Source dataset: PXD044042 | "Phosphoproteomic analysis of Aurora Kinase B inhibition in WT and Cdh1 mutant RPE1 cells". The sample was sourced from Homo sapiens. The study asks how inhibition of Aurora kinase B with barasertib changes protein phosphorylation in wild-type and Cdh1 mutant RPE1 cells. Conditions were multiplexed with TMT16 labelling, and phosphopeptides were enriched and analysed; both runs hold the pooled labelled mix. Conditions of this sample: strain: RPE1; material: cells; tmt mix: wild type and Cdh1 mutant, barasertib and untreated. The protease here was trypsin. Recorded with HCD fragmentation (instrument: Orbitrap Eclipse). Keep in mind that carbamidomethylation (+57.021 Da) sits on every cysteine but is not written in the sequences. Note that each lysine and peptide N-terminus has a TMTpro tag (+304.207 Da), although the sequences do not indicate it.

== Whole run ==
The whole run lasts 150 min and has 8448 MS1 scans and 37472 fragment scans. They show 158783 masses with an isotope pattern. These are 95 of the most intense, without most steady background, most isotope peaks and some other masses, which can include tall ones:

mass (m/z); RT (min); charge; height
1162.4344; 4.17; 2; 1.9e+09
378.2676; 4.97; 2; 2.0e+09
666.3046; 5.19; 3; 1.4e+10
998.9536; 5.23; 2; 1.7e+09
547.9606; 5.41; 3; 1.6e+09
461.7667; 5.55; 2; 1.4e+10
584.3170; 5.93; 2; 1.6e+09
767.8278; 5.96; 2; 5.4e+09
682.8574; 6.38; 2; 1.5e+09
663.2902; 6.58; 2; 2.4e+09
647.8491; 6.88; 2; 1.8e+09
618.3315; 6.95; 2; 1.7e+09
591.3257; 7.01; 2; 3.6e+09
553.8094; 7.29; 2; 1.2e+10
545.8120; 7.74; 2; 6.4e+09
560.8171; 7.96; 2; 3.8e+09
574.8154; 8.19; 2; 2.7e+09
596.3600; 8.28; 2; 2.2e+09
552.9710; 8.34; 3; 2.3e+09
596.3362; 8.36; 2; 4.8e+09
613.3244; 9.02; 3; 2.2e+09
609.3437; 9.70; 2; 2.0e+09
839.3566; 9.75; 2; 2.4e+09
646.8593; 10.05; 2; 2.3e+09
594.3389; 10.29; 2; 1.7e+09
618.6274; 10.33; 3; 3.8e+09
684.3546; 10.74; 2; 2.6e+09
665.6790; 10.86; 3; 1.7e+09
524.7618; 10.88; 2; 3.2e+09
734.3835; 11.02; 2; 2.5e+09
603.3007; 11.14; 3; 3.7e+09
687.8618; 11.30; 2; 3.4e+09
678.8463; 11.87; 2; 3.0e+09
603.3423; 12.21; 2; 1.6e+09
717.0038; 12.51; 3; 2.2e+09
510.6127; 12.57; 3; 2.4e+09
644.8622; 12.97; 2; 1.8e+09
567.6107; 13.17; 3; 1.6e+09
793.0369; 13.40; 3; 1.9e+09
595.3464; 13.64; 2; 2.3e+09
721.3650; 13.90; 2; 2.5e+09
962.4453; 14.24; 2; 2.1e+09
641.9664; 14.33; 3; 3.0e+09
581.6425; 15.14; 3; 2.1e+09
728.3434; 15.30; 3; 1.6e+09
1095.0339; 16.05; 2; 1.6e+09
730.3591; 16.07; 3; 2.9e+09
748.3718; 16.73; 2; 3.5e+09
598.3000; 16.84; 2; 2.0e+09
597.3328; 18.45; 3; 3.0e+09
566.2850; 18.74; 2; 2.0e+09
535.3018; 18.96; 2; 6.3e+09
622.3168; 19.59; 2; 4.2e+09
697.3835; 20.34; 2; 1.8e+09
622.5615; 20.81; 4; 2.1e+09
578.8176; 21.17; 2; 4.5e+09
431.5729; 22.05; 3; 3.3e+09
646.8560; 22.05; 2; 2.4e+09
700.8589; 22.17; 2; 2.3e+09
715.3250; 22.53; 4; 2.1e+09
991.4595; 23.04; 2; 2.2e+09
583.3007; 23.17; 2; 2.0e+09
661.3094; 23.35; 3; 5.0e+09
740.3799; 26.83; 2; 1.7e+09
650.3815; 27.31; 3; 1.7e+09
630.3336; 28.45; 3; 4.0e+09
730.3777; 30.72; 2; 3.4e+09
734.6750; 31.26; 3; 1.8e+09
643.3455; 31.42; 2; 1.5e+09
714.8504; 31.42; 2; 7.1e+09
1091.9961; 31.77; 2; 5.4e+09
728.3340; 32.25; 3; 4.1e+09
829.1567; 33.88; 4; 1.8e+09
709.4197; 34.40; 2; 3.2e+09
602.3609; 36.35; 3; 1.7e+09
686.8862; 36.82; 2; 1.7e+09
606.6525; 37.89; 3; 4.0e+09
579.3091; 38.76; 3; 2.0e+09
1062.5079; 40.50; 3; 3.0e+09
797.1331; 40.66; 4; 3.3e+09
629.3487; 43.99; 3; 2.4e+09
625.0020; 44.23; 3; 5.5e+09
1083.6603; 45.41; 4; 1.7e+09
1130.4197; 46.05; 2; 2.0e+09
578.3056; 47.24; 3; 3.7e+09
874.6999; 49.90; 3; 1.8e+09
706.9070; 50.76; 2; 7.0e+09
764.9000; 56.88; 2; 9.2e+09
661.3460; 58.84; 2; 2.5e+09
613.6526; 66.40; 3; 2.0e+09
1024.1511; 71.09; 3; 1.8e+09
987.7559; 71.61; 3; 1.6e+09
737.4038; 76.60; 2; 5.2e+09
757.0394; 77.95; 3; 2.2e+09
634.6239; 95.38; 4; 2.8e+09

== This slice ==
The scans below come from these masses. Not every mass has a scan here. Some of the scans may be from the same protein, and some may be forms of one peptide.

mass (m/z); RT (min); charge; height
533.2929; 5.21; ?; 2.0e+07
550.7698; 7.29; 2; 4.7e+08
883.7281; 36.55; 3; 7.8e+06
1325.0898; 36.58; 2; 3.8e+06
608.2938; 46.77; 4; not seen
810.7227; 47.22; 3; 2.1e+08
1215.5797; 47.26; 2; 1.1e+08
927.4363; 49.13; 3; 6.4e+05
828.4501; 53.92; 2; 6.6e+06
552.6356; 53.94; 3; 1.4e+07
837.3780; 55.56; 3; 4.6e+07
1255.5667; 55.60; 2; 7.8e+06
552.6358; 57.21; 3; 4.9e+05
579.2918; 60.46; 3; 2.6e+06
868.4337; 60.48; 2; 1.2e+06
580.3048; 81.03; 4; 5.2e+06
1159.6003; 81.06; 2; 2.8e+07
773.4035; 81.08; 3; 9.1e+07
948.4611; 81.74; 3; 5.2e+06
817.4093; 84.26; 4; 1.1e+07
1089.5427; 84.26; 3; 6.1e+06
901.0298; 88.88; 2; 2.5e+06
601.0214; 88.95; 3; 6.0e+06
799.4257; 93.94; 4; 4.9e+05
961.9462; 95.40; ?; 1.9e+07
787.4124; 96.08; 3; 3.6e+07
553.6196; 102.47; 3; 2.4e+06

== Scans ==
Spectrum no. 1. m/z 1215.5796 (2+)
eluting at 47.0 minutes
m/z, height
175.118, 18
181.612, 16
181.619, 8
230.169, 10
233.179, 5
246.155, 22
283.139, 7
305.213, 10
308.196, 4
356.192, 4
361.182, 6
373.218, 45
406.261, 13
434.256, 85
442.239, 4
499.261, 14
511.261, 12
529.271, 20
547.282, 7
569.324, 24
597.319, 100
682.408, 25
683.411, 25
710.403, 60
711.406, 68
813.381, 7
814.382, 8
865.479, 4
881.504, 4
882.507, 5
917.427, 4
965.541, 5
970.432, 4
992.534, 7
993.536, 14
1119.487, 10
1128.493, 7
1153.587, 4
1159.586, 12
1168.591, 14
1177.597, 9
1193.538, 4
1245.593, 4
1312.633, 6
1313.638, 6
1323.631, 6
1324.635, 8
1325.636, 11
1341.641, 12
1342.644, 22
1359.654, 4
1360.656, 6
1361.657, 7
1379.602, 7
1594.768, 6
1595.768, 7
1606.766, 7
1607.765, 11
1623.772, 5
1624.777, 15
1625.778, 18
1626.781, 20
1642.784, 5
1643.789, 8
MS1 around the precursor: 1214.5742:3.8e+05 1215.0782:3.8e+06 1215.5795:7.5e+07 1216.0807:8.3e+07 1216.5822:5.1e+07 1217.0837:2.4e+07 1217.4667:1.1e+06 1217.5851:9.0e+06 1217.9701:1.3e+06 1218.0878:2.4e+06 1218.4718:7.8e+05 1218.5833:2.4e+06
Fragment ions: 597.319 b2; 434.256 b1; 710.403 b3; 373.218 y3; 682.408 a3; 569.324 a2; 529.271 y5-H3PO4; 175.118 y1; 406.261 a1; 305.213 whole tag; 283.139 internal PGQ; 992.534 b6; 917.427 y17²⁺; 356.192 y3-NH3; 308.196 internal PPL; 442.239 y4-H3PO4
Best hit: EYIPGQPPLSQSSDSS[Phospho]PTR (confidence 0.60); alternatively EYIPGQPPLS[Phospho]QSSDSSPTR (confidence 0.10); alternatively EYIPGQPPLSQSS[Phospho]DSSPTR (confidence 0.10); alternatively EYIPGQPPLSQS[Phospho]SDSSPTR (confidence 0.05); alternatively anything else (confidence 0.15)
The peaks do not settle the modification site.
Source protein: Bifunctional glutamate/proline--tRNA ligase (EPRS1, P07814)

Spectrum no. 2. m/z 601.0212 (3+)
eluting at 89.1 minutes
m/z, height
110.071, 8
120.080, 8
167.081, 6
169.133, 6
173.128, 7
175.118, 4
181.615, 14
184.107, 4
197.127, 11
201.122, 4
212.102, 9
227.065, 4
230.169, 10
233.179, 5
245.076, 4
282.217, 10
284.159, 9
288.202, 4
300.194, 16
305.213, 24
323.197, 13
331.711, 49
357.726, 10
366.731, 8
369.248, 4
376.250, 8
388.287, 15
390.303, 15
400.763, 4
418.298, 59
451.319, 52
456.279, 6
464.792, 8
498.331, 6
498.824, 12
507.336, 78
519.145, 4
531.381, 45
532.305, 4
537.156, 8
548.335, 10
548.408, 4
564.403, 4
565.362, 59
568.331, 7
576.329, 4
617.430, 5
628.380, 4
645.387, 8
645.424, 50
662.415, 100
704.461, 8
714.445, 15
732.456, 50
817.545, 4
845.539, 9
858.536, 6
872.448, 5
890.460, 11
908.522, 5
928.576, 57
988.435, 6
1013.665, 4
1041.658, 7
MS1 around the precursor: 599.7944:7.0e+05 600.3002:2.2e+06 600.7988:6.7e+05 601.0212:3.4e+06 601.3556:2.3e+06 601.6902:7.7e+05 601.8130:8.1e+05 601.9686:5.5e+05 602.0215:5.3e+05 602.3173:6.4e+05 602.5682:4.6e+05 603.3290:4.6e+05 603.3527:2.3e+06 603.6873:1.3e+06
Fragment ions: 662.415 y3; 418.298 b1; 565.362 y2; 928.576 b6-H3PO4; 451.319 y1; 645.424 b3; 732.456 b4; 331.711 y3²⁺; 531.381 b2; 305.213 whole tag; 390.303 a1; 714.445 b4-H2O; 323.197 y3-NH3²⁺; 548.335 y2-NH3; 845.539 b5; 212.102 internal PN; 704.461 a4; 645.387 y3-NH3; 1041.658 b7-H3PO4; 173.128 internal SL-CO; 858.536 y5-H3PO4; 617.430 a3; 201.122 internal SL; 817.545 a5; 184.107 internal PN-CO
Best hit: ILNSLT[Phospho]LPNK (confidence 0.99)
Source protein: Rapamycin-insensitive companion of mTOR (RICTOR, Q6R327)

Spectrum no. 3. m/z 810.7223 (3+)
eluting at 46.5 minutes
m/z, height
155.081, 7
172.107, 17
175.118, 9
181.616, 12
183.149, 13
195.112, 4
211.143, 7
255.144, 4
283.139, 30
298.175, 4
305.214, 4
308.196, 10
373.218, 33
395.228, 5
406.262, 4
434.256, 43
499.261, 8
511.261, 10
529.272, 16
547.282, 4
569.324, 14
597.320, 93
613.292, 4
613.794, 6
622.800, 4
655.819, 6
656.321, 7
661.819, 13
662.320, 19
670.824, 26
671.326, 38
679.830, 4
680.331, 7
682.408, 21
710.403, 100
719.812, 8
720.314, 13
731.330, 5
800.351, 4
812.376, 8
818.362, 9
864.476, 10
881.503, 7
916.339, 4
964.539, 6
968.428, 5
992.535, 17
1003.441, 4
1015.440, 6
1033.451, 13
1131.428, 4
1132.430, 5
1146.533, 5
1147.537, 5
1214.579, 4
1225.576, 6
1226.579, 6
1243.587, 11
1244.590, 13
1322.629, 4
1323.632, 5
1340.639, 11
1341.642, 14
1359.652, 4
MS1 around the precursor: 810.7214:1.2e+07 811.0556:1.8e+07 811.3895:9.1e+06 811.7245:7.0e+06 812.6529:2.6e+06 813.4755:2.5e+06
Fragment ions: 710.403 b3; 597.320 b2; 434.256 b1; 671.326 y13-H3PO4²⁺ iso1; 373.218 y3; 283.139 internal PGQ; 670.824 y13-H3PO4²⁺; 682.408 a3; 992.535 b6; 529.272 y5-H2O; 1341.642 y13-H3PO4 iso1; 569.324 a2; 1244.590 y12-H3PO4 iso1; 1033.451 y10-H3PO4; 183.149 internal IP-CO; 720.314 y13²⁺ iso1; 1243.587 y12-H3PO4; 1340.639 y13-H3PO4; 864.476 b5; 308.196 internal PPL; 175.118 y1; 818.362 y8-H3PO4; 719.812 y13²⁺; 155.081 internal PG; 211.143 internal IP; 964.539 a6; 1147.537 y11-H3PO4 iso1; 395.228 internal PPLS; 1132.430 y10 iso1; 731.330 y7-H3PO4; 1146.533 y11-H3PO4; 547.282 y5; 195.112 internal PP; 916.339 y8; 298.175 internal PLS; 406.262 a1; 305.214 whole tag; 1131.428 y10
Best hit: EYIPGQPPLSQSS[Phospho]DSSPTR (confidence 0.55); alternatively EYIPGQPPLSQSSDSS[Phospho]PTR (confidence 0.30); alternatively EYIPGQPPLSQS[Phospho]SDSSPTR (confidence 0.10); alternatively EYIPGQPPLSQSSDS[Phospho]SPTR (confidence 0.05)
The peaks do not settle the modification site.
Source protein: Bifunctional glutamate/proline--tRNA ligase (EPRS1, P07814)

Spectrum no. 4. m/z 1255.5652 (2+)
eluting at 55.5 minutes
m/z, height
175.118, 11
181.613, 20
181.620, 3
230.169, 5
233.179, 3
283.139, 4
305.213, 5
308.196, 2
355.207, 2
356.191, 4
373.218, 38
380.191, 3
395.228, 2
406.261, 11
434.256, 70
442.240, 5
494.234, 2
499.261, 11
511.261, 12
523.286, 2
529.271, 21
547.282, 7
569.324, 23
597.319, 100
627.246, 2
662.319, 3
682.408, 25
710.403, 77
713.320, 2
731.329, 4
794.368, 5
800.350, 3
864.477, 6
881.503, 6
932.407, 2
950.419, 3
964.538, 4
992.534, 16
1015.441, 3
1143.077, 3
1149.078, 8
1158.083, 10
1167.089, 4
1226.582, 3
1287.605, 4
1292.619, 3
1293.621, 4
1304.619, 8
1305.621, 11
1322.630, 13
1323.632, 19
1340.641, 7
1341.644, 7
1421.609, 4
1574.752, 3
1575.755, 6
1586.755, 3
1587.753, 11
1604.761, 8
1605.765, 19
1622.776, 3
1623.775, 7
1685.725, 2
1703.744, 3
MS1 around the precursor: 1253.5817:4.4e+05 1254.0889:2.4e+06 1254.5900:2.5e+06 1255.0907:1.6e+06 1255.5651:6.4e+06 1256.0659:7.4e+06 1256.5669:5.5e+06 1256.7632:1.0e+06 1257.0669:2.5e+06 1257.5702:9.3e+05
Fragment ions: 597.319 b2; 710.403 b3; 434.256 b1; 373.218 y3; 682.408 a3; 569.324 a2; 529.271 y5-H3PO4; 992.534 b6; 175.118 y1; 406.261 a1; 864.477 b5; 305.213 whole tag; 442.240 y4-H3PO4; 964.538 a6; 356.191 y3-NH3; 283.139 internal PGQ; 731.329 y7-H3PO4; 380.191 internal PGQP; 355.207 y3-H2O; 308.196 internal PPL; 395.228 internal PPLS; 627.246 y5; 523.286 internal PPLSQ
Best hit: EYIPGQPPLSQS[Phospho]SDSS[Phospho]PTR (confidence 0.55); alternatively EYIPGQPPLS[Phospho]QSSDSS[Phospho]PTR (confidence 0.40)
The peaks do not settle the modification site.
Source protein: Bifunctional glutamate/proline--tRNA ligase (EPRS1, P07814)

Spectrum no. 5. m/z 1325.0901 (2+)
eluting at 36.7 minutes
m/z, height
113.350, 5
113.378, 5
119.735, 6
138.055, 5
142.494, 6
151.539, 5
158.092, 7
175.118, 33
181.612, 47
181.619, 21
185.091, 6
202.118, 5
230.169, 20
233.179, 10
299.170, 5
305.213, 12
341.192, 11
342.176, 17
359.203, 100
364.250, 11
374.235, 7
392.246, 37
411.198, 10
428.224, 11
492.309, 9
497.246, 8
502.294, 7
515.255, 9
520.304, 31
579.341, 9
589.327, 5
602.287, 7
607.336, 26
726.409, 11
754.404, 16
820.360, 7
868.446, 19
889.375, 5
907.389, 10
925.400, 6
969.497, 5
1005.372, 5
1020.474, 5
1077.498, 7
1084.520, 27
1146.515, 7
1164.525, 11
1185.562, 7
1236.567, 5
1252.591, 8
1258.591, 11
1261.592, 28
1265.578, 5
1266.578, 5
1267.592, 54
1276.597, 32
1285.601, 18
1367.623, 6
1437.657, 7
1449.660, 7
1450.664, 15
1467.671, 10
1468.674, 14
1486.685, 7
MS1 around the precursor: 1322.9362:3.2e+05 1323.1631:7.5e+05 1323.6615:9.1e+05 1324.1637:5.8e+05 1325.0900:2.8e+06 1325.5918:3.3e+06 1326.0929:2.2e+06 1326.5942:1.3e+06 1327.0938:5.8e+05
Fragment ions: 359.203 y3; 392.246 b1; 175.118 y1; 520.304 b2; 1084.520 b7; 607.336 b3; 868.446 b5; 342.176 y3-NH3; 754.404 b4; 1468.674 y15-H3PO4 iso1; 305.213 whole tag; 726.409 a4; 341.192 y3-H2O; 1164.525 y12-H3PO4; 428.224 y4-H3PO4; 364.250 a1; 1467.671 y15-H3PO4; 907.389 y9-H3PO4; 579.341 a3; 492.309 a2; 515.255 y5-H3PO4; 502.294 b2-H2O; 1185.562 b8; 820.360 y8-H3PO4; 158.092 y1-NH3; 602.287 y6-H3PO4; 1077.498 y11-H3PO4; 185.091 internal PS; 1266.578 y13-H3PO4 iso1; 1020.474 y10-H3PO4; 589.327 b3-H2O; 969.497 b6; 1265.578 y13-H3PO4; 1005.372 y9
Best hit: SQSFNTDTTTSGISSMSSS[Phospho]PSR (confidence 0.98)
Source protein: Rapamycin-insensitive companion of mTOR (RICTOR, Q6R327)

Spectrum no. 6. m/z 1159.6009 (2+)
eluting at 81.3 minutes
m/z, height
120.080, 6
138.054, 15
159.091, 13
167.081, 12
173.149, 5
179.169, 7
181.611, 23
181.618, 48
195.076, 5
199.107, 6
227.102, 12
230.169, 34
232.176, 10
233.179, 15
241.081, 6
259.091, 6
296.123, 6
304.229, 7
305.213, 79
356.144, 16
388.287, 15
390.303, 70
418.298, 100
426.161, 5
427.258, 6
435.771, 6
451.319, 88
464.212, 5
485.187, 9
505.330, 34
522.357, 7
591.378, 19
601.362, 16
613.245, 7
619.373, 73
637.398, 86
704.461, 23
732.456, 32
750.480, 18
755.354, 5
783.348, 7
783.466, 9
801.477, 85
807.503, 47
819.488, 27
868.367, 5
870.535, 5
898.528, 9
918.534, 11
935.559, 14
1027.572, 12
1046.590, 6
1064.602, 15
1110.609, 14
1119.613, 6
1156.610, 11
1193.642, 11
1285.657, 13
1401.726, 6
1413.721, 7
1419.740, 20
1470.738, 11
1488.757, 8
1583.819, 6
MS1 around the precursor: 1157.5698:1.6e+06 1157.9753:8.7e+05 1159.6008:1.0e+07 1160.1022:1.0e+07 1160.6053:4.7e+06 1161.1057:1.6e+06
Fragment ions: 418.298 b1; 451.319 y1; 637.398 y2; 801.477 b5-H3PO4; 305.213 whole tag; 619.373 b3; 390.303 a1; 807.503 y4; 505.330 b2; 732.456 b4; 704.461 a4; 1419.740 y9; 591.378 a3; 750.480 y3; 601.362 b3-H2O; 356.144 internal PEE; 1064.602 y6; 1110.609 precursor-H3PO4²⁺; 935.559 y5; 1285.657 b9-H3PO4; 159.091 immonium W; 1027.572 b7-H3PO4; 227.102 internal PE; 1193.642 y7; 1470.738 b11-H3PO4; 1156.610 b8-H3PO4; 918.534 y5-NH3; 485.187 internal PEEE; 898.528 b6-H3PO4; 1488.757 y10-H3PO4; 1413.721 b10-H3PO4; 613.245 internal PEEEQ; 1046.590 y6-H2O; 199.107 internal PE-CO; 1401.726 y9-H2O; 259.091 internal EE; 1583.819 b12-H3PO4; 241.081 internal EE-H2O
Best hit: ISNLS[Phospho]PEEEQGLWK (confidence 0.99)
Source protein: Protein FAM76B (FAM76B, Q5HYJ3)

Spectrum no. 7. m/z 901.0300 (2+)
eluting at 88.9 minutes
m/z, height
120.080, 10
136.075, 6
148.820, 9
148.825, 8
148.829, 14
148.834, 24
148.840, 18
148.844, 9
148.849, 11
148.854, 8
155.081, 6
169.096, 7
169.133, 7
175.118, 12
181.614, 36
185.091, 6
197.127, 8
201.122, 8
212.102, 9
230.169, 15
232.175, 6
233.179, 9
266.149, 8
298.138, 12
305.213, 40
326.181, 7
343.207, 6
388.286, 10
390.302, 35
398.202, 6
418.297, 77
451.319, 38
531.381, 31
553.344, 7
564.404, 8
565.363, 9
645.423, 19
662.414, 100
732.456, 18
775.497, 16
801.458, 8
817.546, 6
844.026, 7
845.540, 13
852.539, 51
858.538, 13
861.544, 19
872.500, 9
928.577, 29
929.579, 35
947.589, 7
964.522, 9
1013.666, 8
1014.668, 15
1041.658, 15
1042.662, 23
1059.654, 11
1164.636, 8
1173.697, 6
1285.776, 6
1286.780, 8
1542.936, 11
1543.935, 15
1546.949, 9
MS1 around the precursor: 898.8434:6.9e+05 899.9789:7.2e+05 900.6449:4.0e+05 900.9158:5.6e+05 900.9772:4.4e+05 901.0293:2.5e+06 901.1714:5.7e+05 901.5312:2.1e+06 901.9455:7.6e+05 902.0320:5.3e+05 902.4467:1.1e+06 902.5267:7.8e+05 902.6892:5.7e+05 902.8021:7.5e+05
Same neutral mass as scan 2, at another charge and at about the same time. Shared peaks include that scan's b1, b2, b3, b4, b5, y1, y2 and y3.
Fragment ions: 662.414 y3; 418.297 b1; 305.213 whole tag; 451.319 y1; 390.302 a1; 531.381 b2; 928.577 b6-H3PO4; 645.423 b3; 732.456 b4; 775.497 y4; 1041.658 b7-H3PO4; 858.538 y5-H3PO4; 845.540 b5; 565.363 y2; 212.102 internal PN; 1286.780 y9-H3PO4 iso1; 201.122 internal SL; 817.546 a5; 1285.776 y9-H3PO4
Best hit: ILNSLT[Phospho]LPNK (confidence 0.99)
Source protein: Rapamycin-insensitive companion of mTOR (RICTOR, Q6R327)

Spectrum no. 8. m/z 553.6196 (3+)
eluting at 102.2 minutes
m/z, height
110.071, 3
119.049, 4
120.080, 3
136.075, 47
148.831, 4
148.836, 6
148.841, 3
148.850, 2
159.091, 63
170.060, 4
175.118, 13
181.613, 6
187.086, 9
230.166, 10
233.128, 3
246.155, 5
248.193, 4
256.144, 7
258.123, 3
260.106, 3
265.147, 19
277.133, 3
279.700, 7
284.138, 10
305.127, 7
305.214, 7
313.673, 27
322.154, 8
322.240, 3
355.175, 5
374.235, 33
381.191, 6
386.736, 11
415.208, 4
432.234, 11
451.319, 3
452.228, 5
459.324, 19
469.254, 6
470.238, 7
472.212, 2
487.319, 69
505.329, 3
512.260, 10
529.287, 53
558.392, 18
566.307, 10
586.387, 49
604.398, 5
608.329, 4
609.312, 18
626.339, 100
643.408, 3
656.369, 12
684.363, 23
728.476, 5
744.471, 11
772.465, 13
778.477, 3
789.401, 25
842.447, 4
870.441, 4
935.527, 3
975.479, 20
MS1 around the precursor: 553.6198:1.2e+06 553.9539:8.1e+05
Fragment ions: 626.339 y5; 487.319 b2-H3PO4; 159.091 immonium W; 529.287 y4; 586.387 b3-H3PO4; 136.075 immonium Y; 313.673 y5²⁺; 789.401 y6; 684.363 b3; 975.479 y7; 265.147 y4²⁺; 609.312 y5-NH3; 175.118 y1; 772.465 b4-H3PO4; 656.369 a3; 432.234 y3; 284.138 internal PW; 512.260 y4-NH3; 305.214 whole tag; 256.144 internal PW-CO; 381.191 internal PPW; 355.175 internal PWA; 246.155 y2; 452.228 internal PPWA; 870.441 b4; 842.447 a4; 415.208 y3-NH3; 258.123 internal WA; 935.527 b5-H3PO4; 472.212 b1
Best hit: S[Phospho]IVWYPPWAR (confidence 0.99)
Source protein: Armadillo repeat-containing X-linked protein 3 (ARMCX3, Q9UH62)

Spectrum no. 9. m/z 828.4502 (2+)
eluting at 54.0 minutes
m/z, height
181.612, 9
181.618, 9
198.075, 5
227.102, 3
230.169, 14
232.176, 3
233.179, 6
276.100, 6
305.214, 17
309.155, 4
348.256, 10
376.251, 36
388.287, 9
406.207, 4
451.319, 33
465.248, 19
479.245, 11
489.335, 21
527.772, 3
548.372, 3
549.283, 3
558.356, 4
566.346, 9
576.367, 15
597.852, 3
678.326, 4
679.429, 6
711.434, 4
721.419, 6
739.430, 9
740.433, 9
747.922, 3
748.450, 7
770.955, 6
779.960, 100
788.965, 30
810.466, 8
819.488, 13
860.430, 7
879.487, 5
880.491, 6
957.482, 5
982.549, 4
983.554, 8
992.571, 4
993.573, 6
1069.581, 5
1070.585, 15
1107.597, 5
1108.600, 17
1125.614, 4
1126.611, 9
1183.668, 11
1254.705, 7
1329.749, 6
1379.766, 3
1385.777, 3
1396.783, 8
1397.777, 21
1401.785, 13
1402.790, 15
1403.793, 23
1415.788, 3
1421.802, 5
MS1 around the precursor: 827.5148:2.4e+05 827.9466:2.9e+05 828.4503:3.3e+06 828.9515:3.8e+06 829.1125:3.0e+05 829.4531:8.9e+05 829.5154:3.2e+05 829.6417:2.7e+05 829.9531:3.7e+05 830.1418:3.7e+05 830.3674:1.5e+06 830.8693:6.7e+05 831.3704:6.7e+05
Fragment ions: 376.251 b1; 451.319 y1; 489.335 b2; 305.214 whole tag; 576.367 b3; 819.488 y5-H3PO4; 348.256 a1; 739.430 b4; 566.346 y2; 810.466 b5; 748.450 y4-H3PO4; 721.419 b4-H2O; 679.429 y3; 1107.597 b8-H3PO4; 1069.581 y7-H3PO4; 879.487 b6-H3PO4; 558.356 b3-H2O; 982.549 y6-H3PO4; 711.434 a4; 992.571 b7-H3PO4; 548.372 a3
Best hit: ALSYAS[Phospho]LDK (confidence 0.99)
Source protein: Rapamycin-insensitive companion of mTOR (RICTOR, Q6R327)

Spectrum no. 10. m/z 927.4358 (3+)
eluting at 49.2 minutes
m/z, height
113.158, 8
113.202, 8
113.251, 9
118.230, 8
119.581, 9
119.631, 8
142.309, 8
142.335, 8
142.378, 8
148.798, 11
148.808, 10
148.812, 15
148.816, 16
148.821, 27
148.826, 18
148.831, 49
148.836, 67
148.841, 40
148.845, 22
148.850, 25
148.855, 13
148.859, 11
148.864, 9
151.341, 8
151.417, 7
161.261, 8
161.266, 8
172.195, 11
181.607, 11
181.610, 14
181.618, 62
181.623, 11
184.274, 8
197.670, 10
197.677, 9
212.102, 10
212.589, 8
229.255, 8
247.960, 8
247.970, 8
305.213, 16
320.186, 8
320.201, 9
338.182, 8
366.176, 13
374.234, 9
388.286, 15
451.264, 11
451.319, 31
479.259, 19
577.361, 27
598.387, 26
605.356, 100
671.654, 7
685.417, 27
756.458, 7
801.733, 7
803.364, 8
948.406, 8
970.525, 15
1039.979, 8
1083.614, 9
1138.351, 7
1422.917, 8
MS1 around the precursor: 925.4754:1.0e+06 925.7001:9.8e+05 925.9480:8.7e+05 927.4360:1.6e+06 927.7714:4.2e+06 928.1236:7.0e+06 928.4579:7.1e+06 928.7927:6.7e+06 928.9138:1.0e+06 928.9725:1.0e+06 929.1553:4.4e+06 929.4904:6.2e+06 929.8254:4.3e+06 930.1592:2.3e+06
Fragment ions: none made
Best hit: none found

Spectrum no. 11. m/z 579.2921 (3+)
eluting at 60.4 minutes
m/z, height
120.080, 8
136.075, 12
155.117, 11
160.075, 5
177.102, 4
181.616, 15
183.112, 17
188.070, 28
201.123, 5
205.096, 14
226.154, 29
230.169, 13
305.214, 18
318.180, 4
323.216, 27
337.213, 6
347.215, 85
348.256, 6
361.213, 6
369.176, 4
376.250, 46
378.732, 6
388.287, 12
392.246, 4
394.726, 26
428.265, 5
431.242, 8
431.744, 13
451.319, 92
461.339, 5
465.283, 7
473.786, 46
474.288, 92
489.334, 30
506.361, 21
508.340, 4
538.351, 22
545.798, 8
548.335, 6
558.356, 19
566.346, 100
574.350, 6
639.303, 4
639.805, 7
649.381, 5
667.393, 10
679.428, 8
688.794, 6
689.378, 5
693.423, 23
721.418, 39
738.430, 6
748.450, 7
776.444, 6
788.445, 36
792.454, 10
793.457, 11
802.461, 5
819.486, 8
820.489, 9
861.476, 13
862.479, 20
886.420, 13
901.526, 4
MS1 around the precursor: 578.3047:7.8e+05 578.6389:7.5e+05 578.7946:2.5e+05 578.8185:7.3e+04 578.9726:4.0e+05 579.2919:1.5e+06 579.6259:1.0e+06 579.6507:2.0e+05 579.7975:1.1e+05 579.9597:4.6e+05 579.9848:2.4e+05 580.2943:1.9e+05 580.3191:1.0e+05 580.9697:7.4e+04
Relative to scan 9, the neutral mass is about 79.97 Da heavier. Recurring here: that scan's b1, b2, y1, y2 and y3.
Fragment ions: 566.346 y2; 451.319 y1; 376.250 b1; 721.418 b4-H3PO4; 489.334 b2; 558.356 b3-H3PO4; 305.214 whole tag; 136.075 immonium Y; 792.454 b5-H3PO4; 819.486 y5-H3PO4; 679.428 y3; 748.450 y4-H3PO4; 348.256 a1; 548.335 y2-H2O; 461.339 a2
Best hit: ALS[Phospho]YAS[Phospho]LDK (confidence 0.99)
Source protein: Rapamycin-insensitive companion of mTOR (RICTOR, Q6R327)

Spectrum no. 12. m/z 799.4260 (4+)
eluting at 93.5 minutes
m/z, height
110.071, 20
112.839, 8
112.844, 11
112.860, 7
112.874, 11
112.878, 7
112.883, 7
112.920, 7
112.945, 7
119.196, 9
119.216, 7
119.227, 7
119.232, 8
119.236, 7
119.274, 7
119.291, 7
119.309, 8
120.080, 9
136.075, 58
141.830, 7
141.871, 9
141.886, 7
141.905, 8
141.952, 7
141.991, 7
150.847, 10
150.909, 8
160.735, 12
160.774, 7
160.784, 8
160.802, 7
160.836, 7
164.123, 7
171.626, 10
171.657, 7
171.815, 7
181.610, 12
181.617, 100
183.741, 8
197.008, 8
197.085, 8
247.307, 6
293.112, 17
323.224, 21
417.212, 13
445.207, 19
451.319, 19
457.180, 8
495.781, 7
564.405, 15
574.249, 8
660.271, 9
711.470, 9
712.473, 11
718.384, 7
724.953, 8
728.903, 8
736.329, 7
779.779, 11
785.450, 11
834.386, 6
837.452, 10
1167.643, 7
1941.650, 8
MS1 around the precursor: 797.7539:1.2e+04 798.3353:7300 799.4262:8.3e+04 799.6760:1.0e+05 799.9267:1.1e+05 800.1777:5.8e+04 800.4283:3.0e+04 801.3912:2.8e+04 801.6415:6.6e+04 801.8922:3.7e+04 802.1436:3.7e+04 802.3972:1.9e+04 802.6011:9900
Fragment ions: none made
Best hit: no peptide assigned

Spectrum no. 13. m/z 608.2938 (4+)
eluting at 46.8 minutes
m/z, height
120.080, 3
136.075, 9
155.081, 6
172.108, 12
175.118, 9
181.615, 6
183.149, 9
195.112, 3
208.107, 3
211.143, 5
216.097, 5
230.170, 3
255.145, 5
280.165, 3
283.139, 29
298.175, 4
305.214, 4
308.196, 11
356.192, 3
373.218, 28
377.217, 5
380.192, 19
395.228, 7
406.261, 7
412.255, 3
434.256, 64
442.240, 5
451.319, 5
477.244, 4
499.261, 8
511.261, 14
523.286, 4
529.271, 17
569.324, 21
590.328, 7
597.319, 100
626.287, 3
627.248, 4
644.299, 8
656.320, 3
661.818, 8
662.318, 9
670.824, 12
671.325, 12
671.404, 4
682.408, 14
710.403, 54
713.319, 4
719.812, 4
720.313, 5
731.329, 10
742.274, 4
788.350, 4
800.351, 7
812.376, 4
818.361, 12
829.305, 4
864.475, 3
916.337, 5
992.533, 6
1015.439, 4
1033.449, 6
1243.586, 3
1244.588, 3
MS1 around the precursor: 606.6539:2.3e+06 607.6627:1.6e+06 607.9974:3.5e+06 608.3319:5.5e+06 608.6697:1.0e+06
Fragment ions: 597.319 b2; 434.256 b1; 710.403 b3; 283.139 internal PGQ; 373.218 y3; 569.324 a2; 380.192 internal PGQP; 529.271 y5-H3PO4; 682.408 a3; 671.325 y13-H3PO4²⁺ iso1; 670.824 y13-H3PO4²⁺; 818.361 y8-H3PO4; 308.196 internal PPL; 731.329 y7-H3PO4; 183.149 internal IP-CO; 136.075 immonium Y; 175.118 y1; 644.299 y6-H3PO4; 395.228 internal PPLS; 406.261 a1; 590.328 internal PGQPPL; 1033.449 y10-H3PO4; 155.081 internal PG; 992.533 b6; 916.337 y8; 216.097 internal SQ; 211.143 internal IP; 442.240 y4-H3PO4; 720.313 y13²⁺ iso1; 627.248 y5; 523.286 internal PPLSQ; 298.175 internal PLS; 719.812 y13²⁺; 305.214 whole tag; 477.244 internal PGQPP; 829.305 y7; 742.274 y6; 195.112 internal PP; 1244.588 y12-H3PO4 iso1; 280.165 internal PLS-H2O; 1243.586 y12-H3PO4; 356.192 y3-NH3; 864.475 b5
Best hit: EYIPGQPPLSQSSDSS[Phospho]PTR (confidence 0.95)
Source protein: Bifunctional glutamate/proline--tRNA ligase (EPRS1, P07814)

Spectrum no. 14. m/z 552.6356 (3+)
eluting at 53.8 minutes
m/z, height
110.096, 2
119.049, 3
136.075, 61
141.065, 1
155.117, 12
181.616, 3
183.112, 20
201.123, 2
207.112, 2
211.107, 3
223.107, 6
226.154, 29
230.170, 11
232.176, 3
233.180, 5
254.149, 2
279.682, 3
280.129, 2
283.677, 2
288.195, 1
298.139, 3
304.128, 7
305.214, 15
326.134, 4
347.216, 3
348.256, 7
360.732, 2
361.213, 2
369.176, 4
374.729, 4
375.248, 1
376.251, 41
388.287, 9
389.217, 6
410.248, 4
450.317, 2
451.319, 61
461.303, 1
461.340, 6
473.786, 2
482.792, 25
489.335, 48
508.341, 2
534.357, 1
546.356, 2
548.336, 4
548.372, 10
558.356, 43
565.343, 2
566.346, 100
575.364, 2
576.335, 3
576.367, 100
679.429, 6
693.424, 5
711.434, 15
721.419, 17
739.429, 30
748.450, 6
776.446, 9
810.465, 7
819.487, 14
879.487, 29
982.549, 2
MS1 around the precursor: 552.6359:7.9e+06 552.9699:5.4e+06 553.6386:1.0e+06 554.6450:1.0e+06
Same neutral mass as scan 9, at another charge and at about the same time. The peaks in common include scan 9's b1, b2, b3, b4, b5, y1, y2 and y3.
Fragment ions: 576.367 b3; 566.346 y2; 451.319 y1; 136.075 immonium Y; 489.335 b2; 558.356 b3-H2O; 376.251 b1; 739.429 b4; 879.487 b6-H3PO4; 183.112 internal LS-H2O; 721.419 b4-H2O; 711.434 a4; 305.214 whole tag; 819.487 y5-H3PO4; 548.372 a3; 348.256 a1; 810.465 b5; 748.450 y4-H3PO4; 461.340 a2; 679.429 y3; 548.336 y2-H2O; 410.248 y5-H3PO4²⁺; 374.729 y4-H3PO4²⁺; 982.549 y6-H3PO4; 283.677 y2²⁺; 201.123 internal LS
Best hit: ALSYAS[Phospho]LDK (confidence 0.99)
Source protein: Rapamycin-insensitive companion of mTOR (RICTOR, Q6R327)

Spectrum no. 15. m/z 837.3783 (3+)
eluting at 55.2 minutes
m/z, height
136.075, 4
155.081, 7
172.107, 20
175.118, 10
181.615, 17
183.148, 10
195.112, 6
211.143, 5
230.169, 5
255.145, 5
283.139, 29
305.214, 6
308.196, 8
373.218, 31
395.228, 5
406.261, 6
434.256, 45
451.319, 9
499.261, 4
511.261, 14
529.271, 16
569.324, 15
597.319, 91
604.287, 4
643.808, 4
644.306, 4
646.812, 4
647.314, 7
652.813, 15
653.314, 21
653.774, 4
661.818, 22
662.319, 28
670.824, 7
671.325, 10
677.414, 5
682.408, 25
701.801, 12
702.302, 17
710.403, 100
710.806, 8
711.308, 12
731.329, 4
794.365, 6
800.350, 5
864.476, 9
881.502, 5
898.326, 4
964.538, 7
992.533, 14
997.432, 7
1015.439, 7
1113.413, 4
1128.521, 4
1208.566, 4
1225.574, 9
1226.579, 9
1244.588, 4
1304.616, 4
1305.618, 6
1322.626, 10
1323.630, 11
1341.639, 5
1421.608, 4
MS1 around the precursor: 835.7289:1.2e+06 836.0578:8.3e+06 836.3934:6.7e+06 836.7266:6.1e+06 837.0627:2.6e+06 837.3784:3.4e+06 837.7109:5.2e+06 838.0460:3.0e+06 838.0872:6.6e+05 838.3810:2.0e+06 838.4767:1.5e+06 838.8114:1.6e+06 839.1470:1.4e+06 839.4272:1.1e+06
Compared with scan 13, the neutral mass is about 79.97 Da heavier. The peaks in common include that scan's b1, b2, b3, b5, b6, y1 and y3.
Fragment ions: 710.403 b3; 597.319 b2; 434.256 b1; 373.218 y3; 283.139 internal PGQ; 682.408 a3; 529.271 y5-H3PO4; 569.324 a2; 992.533 b6; 711.308 y13-H3PO4²⁺ iso1; 175.118 y1; 183.148 internal IP-CO; 864.476 b5; 308.196 internal PPL; 710.806 y13-H3PO4²⁺; 155.081 internal PG; 964.538 a6; 406.261 a1; 195.112 internal PP; 305.214 whole tag; 395.228 internal PPLS; 211.143 internal IP; 898.326 y8-H3PO4; 136.075 immonium Y; 1113.413 y10-H3PO4; 731.329 y7-H3PO4
Best hit: EYIPGQPPLSQS[Phospho]SDSS[Phospho]PTR (confidence 0.65); alternatively EYIPGQPPLSQS[Phospho]SDS[Phospho]SPTR (confidence 0.15); alternatively EYIPGQPPLS[Phospho]QSSDSS[Phospho]PTR (confidence 0.05); alternatively EYIPGQPPLSQSS[Phospho]DSS[Phospho]PTR (confidence 0.05)
The peaks do not settle the modification site.
Source protein: Bifunctional glutamate/proline--tRNA ligase (EPRS1, P07814)

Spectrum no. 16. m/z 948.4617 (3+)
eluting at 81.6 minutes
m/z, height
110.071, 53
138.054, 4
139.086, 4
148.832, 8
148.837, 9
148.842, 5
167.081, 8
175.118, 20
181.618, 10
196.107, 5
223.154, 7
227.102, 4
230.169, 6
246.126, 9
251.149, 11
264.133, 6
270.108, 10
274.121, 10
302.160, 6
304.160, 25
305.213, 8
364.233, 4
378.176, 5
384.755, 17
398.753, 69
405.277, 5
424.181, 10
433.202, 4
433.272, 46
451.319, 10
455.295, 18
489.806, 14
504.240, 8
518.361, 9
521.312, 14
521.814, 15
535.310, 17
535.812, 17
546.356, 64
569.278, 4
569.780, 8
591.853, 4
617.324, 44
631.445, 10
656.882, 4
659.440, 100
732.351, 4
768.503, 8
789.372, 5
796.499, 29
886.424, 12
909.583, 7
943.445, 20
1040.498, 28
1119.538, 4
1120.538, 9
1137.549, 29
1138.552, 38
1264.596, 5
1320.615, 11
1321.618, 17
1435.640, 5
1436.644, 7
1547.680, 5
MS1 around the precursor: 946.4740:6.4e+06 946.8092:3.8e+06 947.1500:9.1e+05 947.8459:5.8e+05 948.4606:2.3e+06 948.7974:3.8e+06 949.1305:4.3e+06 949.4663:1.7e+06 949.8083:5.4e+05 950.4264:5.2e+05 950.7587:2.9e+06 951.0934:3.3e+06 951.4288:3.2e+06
Fragment ions: 659.440 b3; 398.753 b4²⁺; 546.356 b2; 110.071 immonium H; 433.272 b1; 617.324 y5; 1138.552 y11 iso1; 796.499 b4; 1137.549 y11; 1040.498 y10; 304.160 y2; 943.445 y9; 175.118 y1; 455.295 b5²⁺; 535.812 b6²⁺ iso1; 535.310 b6²⁺; 1321.618 y14-H3PO4 iso1; 886.424 y8; 1320.615 y14-H3PO4; 251.149 internal LH; 631.445 a3; 270.108 internal PGD; 274.121 internal LC; 424.181 internal PGPGD; 246.126 internal LC-CO; 518.361 a2; 504.240 y4; 305.213 whole tag; 768.503 a4; 909.583 b5; 1436.644 y15-H3PO4 iso1; 223.154 internal LH-CO; 405.277 a1; 1435.640 y15-H3PO4; 789.372 y7; 1119.538 y11-H2O; 569.278 y11²⁺; 732.351 y6; 364.233 internal LLH; 591.853 b7²⁺; 433.202 y3
Best hit: QLLHLCLQDGGS[Phospho]PPGPGDLAEER (confidence 0.99)
Source protein: Signal-induced proliferation-associated protein 1 (SIPA1, Q96FS4)

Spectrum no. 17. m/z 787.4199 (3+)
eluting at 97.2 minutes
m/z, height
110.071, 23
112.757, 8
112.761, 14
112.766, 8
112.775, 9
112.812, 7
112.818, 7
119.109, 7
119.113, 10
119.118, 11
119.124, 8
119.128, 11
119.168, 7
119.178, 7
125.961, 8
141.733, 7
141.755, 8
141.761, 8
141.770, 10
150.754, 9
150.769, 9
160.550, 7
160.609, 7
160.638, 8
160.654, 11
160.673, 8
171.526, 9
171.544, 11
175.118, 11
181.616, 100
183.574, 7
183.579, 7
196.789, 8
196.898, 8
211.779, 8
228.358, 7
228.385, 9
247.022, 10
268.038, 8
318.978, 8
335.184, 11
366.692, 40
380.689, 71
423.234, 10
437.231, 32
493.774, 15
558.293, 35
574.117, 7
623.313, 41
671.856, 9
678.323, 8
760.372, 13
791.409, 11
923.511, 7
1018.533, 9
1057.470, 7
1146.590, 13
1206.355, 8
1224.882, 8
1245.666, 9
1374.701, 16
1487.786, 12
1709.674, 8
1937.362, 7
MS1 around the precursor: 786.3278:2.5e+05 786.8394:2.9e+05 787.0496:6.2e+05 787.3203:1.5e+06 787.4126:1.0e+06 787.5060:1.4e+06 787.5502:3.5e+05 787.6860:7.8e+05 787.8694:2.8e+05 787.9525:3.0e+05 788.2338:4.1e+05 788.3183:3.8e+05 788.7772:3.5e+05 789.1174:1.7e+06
Fragment ions: 380.689 b4²⁺; 623.313 b3; 558.293 b7²⁺; 437.231 b5²⁺; 110.071 immonium H; 1374.701 y11; 493.774 b6²⁺; 1146.590 y9; 760.372 b4; 1487.786 y12; 791.409 y6; 175.118 y1; 1245.666 y10; 1018.533 y8; 671.856 b9²⁺; 678.323 y5
Best hit: TGCHLLEVQNIITELCR (confidence 0.99)
Source protein: Rapamycin-insensitive companion of mTOR (RICTOR, Q6R327)

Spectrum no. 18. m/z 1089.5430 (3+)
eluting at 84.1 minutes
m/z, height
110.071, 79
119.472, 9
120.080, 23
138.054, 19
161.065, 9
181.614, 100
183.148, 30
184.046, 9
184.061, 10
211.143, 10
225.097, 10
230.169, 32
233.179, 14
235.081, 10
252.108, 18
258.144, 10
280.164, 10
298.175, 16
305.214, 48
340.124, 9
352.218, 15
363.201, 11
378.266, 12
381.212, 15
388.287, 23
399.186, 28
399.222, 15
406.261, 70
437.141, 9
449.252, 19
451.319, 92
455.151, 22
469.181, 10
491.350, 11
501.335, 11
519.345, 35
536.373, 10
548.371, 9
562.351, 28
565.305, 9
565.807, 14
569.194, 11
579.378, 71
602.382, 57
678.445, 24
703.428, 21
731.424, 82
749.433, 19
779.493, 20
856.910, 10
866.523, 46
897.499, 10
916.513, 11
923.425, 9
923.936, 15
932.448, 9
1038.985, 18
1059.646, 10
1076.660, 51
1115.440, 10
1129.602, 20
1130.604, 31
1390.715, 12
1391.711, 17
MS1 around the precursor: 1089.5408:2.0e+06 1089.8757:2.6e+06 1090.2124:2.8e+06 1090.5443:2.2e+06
Fragment ions: 451.319 y1; 731.424 b4-H2O; 110.071 immonium H; 579.378 y2; 406.261 b1; 602.382 b3-H2O; 1076.660 y7; 305.214 whole tag; 866.523 y5; 519.345 b2; 183.148 internal PI-CO; 562.351 y2-NH3; 678.445 y3; 120.080 immonium F; 455.151 internal HSDD; 779.493 y4; 1129.602 b8-H3PO4; 749.433 b4; 252.108 internal NH; 1391.711 b10-H3PO4 iso1; 298.175 internal PIS; 399.222 internal TPIS; 1390.715 b10-H3PO4; 378.266 a1; 491.350 a2; 501.335 b2-H2O; 211.143 internal PI; 280.164 internal PIS-H2O; 225.097 internal HS; 340.124 internal HSD
Best hit: TLTEPS[Phospho]VDFNHSDDFTPISTVQK (confidence 0.90); alternatively TLT[Phospho]EPSVDFNHSDDFTPISTVQK (confidence 0.10)
The peaks do not settle the modification site.
Source protein: Rapamycin-insensitive companion of mTOR (RICTOR, Q6R327)

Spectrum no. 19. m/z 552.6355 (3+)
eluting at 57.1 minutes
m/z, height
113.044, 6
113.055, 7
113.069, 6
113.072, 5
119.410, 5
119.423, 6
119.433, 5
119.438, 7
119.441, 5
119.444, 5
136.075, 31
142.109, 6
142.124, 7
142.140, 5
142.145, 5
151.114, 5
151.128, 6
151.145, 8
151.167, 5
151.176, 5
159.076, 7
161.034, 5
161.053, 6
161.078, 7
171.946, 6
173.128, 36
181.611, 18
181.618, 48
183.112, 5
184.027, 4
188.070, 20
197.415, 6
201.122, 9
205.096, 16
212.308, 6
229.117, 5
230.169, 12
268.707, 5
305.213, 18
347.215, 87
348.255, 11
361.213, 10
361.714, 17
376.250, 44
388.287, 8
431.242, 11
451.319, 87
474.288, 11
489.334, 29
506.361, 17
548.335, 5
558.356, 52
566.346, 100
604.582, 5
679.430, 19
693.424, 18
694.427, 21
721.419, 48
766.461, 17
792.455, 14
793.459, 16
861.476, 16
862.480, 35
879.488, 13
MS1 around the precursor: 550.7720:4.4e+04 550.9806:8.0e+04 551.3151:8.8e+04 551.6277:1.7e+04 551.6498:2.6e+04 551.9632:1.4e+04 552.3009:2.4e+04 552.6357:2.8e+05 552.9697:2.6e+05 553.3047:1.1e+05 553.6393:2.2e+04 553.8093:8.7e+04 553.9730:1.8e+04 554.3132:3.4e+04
The same precursor as scan 14, but 3 min later. A modification may sit on another residue here, which would move the fragments between the two sites. Recurring here: that scan's b1, b2, y1, y2 and y3.
Fragment ions: 566.346 y2; 451.319 y1; 558.356 b3-H3PO4; 721.419 b4-H3PO4; 376.250 b1; 173.128 internal SL-CO; 136.075 immonium Y; 489.334 b2; 679.430 y3; 305.213 whole tag; 766.461 y4; 792.455 b5-H3PO4; 879.488 b6-H3PO4; 348.255 a1; 201.122 internal SL; 159.076 internal AS; 548.335 y2-H2O; 229.117 internal LD; 183.112 internal SL-H2O
Best hit: ALS[Phospho]YASLDK (confidence 0.99)
Source protein: Rapamycin-insensitive companion of mTOR (RICTOR, Q6R327)

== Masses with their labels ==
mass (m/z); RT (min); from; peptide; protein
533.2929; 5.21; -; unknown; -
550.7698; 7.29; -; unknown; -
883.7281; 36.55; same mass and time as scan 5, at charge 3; SQSFNTDTTTSGISSMSSS[Phospho]PSR; RICTOR
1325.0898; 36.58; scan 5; SQSFNTDTTTSGISSMSSS[Phospho]PSR; RICTOR
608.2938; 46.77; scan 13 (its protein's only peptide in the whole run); EYIPGQPPLSQSSDSS[Phospho]PTR; EPRS1 (rests on one peptide)
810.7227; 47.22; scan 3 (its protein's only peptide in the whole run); EYIPGQPPLSQSS[Phospho]DSSPTR (site uncertain); EPRS1 (rests on one peptide)
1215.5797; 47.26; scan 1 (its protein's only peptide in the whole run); EYIPGQPPLSQSSDSS[Phospho]PTR (site uncertain); EPRS1 (rests on one peptide)
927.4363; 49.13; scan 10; unknown; -
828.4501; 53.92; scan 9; ALSYAS[Phospho]LDK; RICTOR
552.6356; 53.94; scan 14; ALSYAS[Phospho]LDK; RICTOR
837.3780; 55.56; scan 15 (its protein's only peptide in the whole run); EYIPGQPPLSQS[Phospho]SDSS[Phospho]PTR (site uncertain); EPRS1 (rests on one peptide)
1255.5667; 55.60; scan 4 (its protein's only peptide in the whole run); EYIPGQPPLSQS[Phospho]SDSS[Phospho]PTR (site uncertain); EPRS1 (rests on one peptide)
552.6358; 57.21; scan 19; ALS[Phospho]YASLDK; RICTOR
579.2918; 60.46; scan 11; ALS[Phospho]YAS[Phospho]LDK; RICTOR
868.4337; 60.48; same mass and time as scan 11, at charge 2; ALS[Phospho]YAS[Phospho]LDK; RICTOR
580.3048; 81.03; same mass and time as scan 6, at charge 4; ISNLS[Phospho]PEEEQGLWK; FAM76B
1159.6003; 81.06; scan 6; ISNLS[Phospho]PEEEQGLWK; FAM76B
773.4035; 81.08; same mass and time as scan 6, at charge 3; ISNLS[Phospho]PEEEQGLWK; FAM76B
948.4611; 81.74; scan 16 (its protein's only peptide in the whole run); QLLHLCLQDGGS[Phospho]PPGPGDLAEER; SIPA1 (rests on one peptide)
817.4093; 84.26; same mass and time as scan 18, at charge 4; TLTEPS[Phospho]VDFNHSDDFTPISTVQK (site uncertain); RICTOR
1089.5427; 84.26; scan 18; TLTEPS[Phospho]VDFNHSDDFTPISTVQK (site uncertain); RICTOR
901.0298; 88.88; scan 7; ILNSLT[Phospho]LPNK; RICTOR
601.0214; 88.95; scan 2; ILNSLT[Phospho]LPNK; RICTOR
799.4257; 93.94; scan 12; unknown; -
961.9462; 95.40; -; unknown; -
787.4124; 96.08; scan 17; TGCHLLEVQNIITELCR; RICTOR
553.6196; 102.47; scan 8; S[Phospho]IVWYPPWAR; ARMCX3

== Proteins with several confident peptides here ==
- Scans 2, 5, 7, 9, 11, 14, 17, 18 and 19: 5 peptides of Rapamycin-insensitive companion of mTOR (RICTOR, Q6R327). These scans cover residues 891-907, 1098-1107, 1133-1155, 1217-1238 and 1383-1391 of its 1708 residues.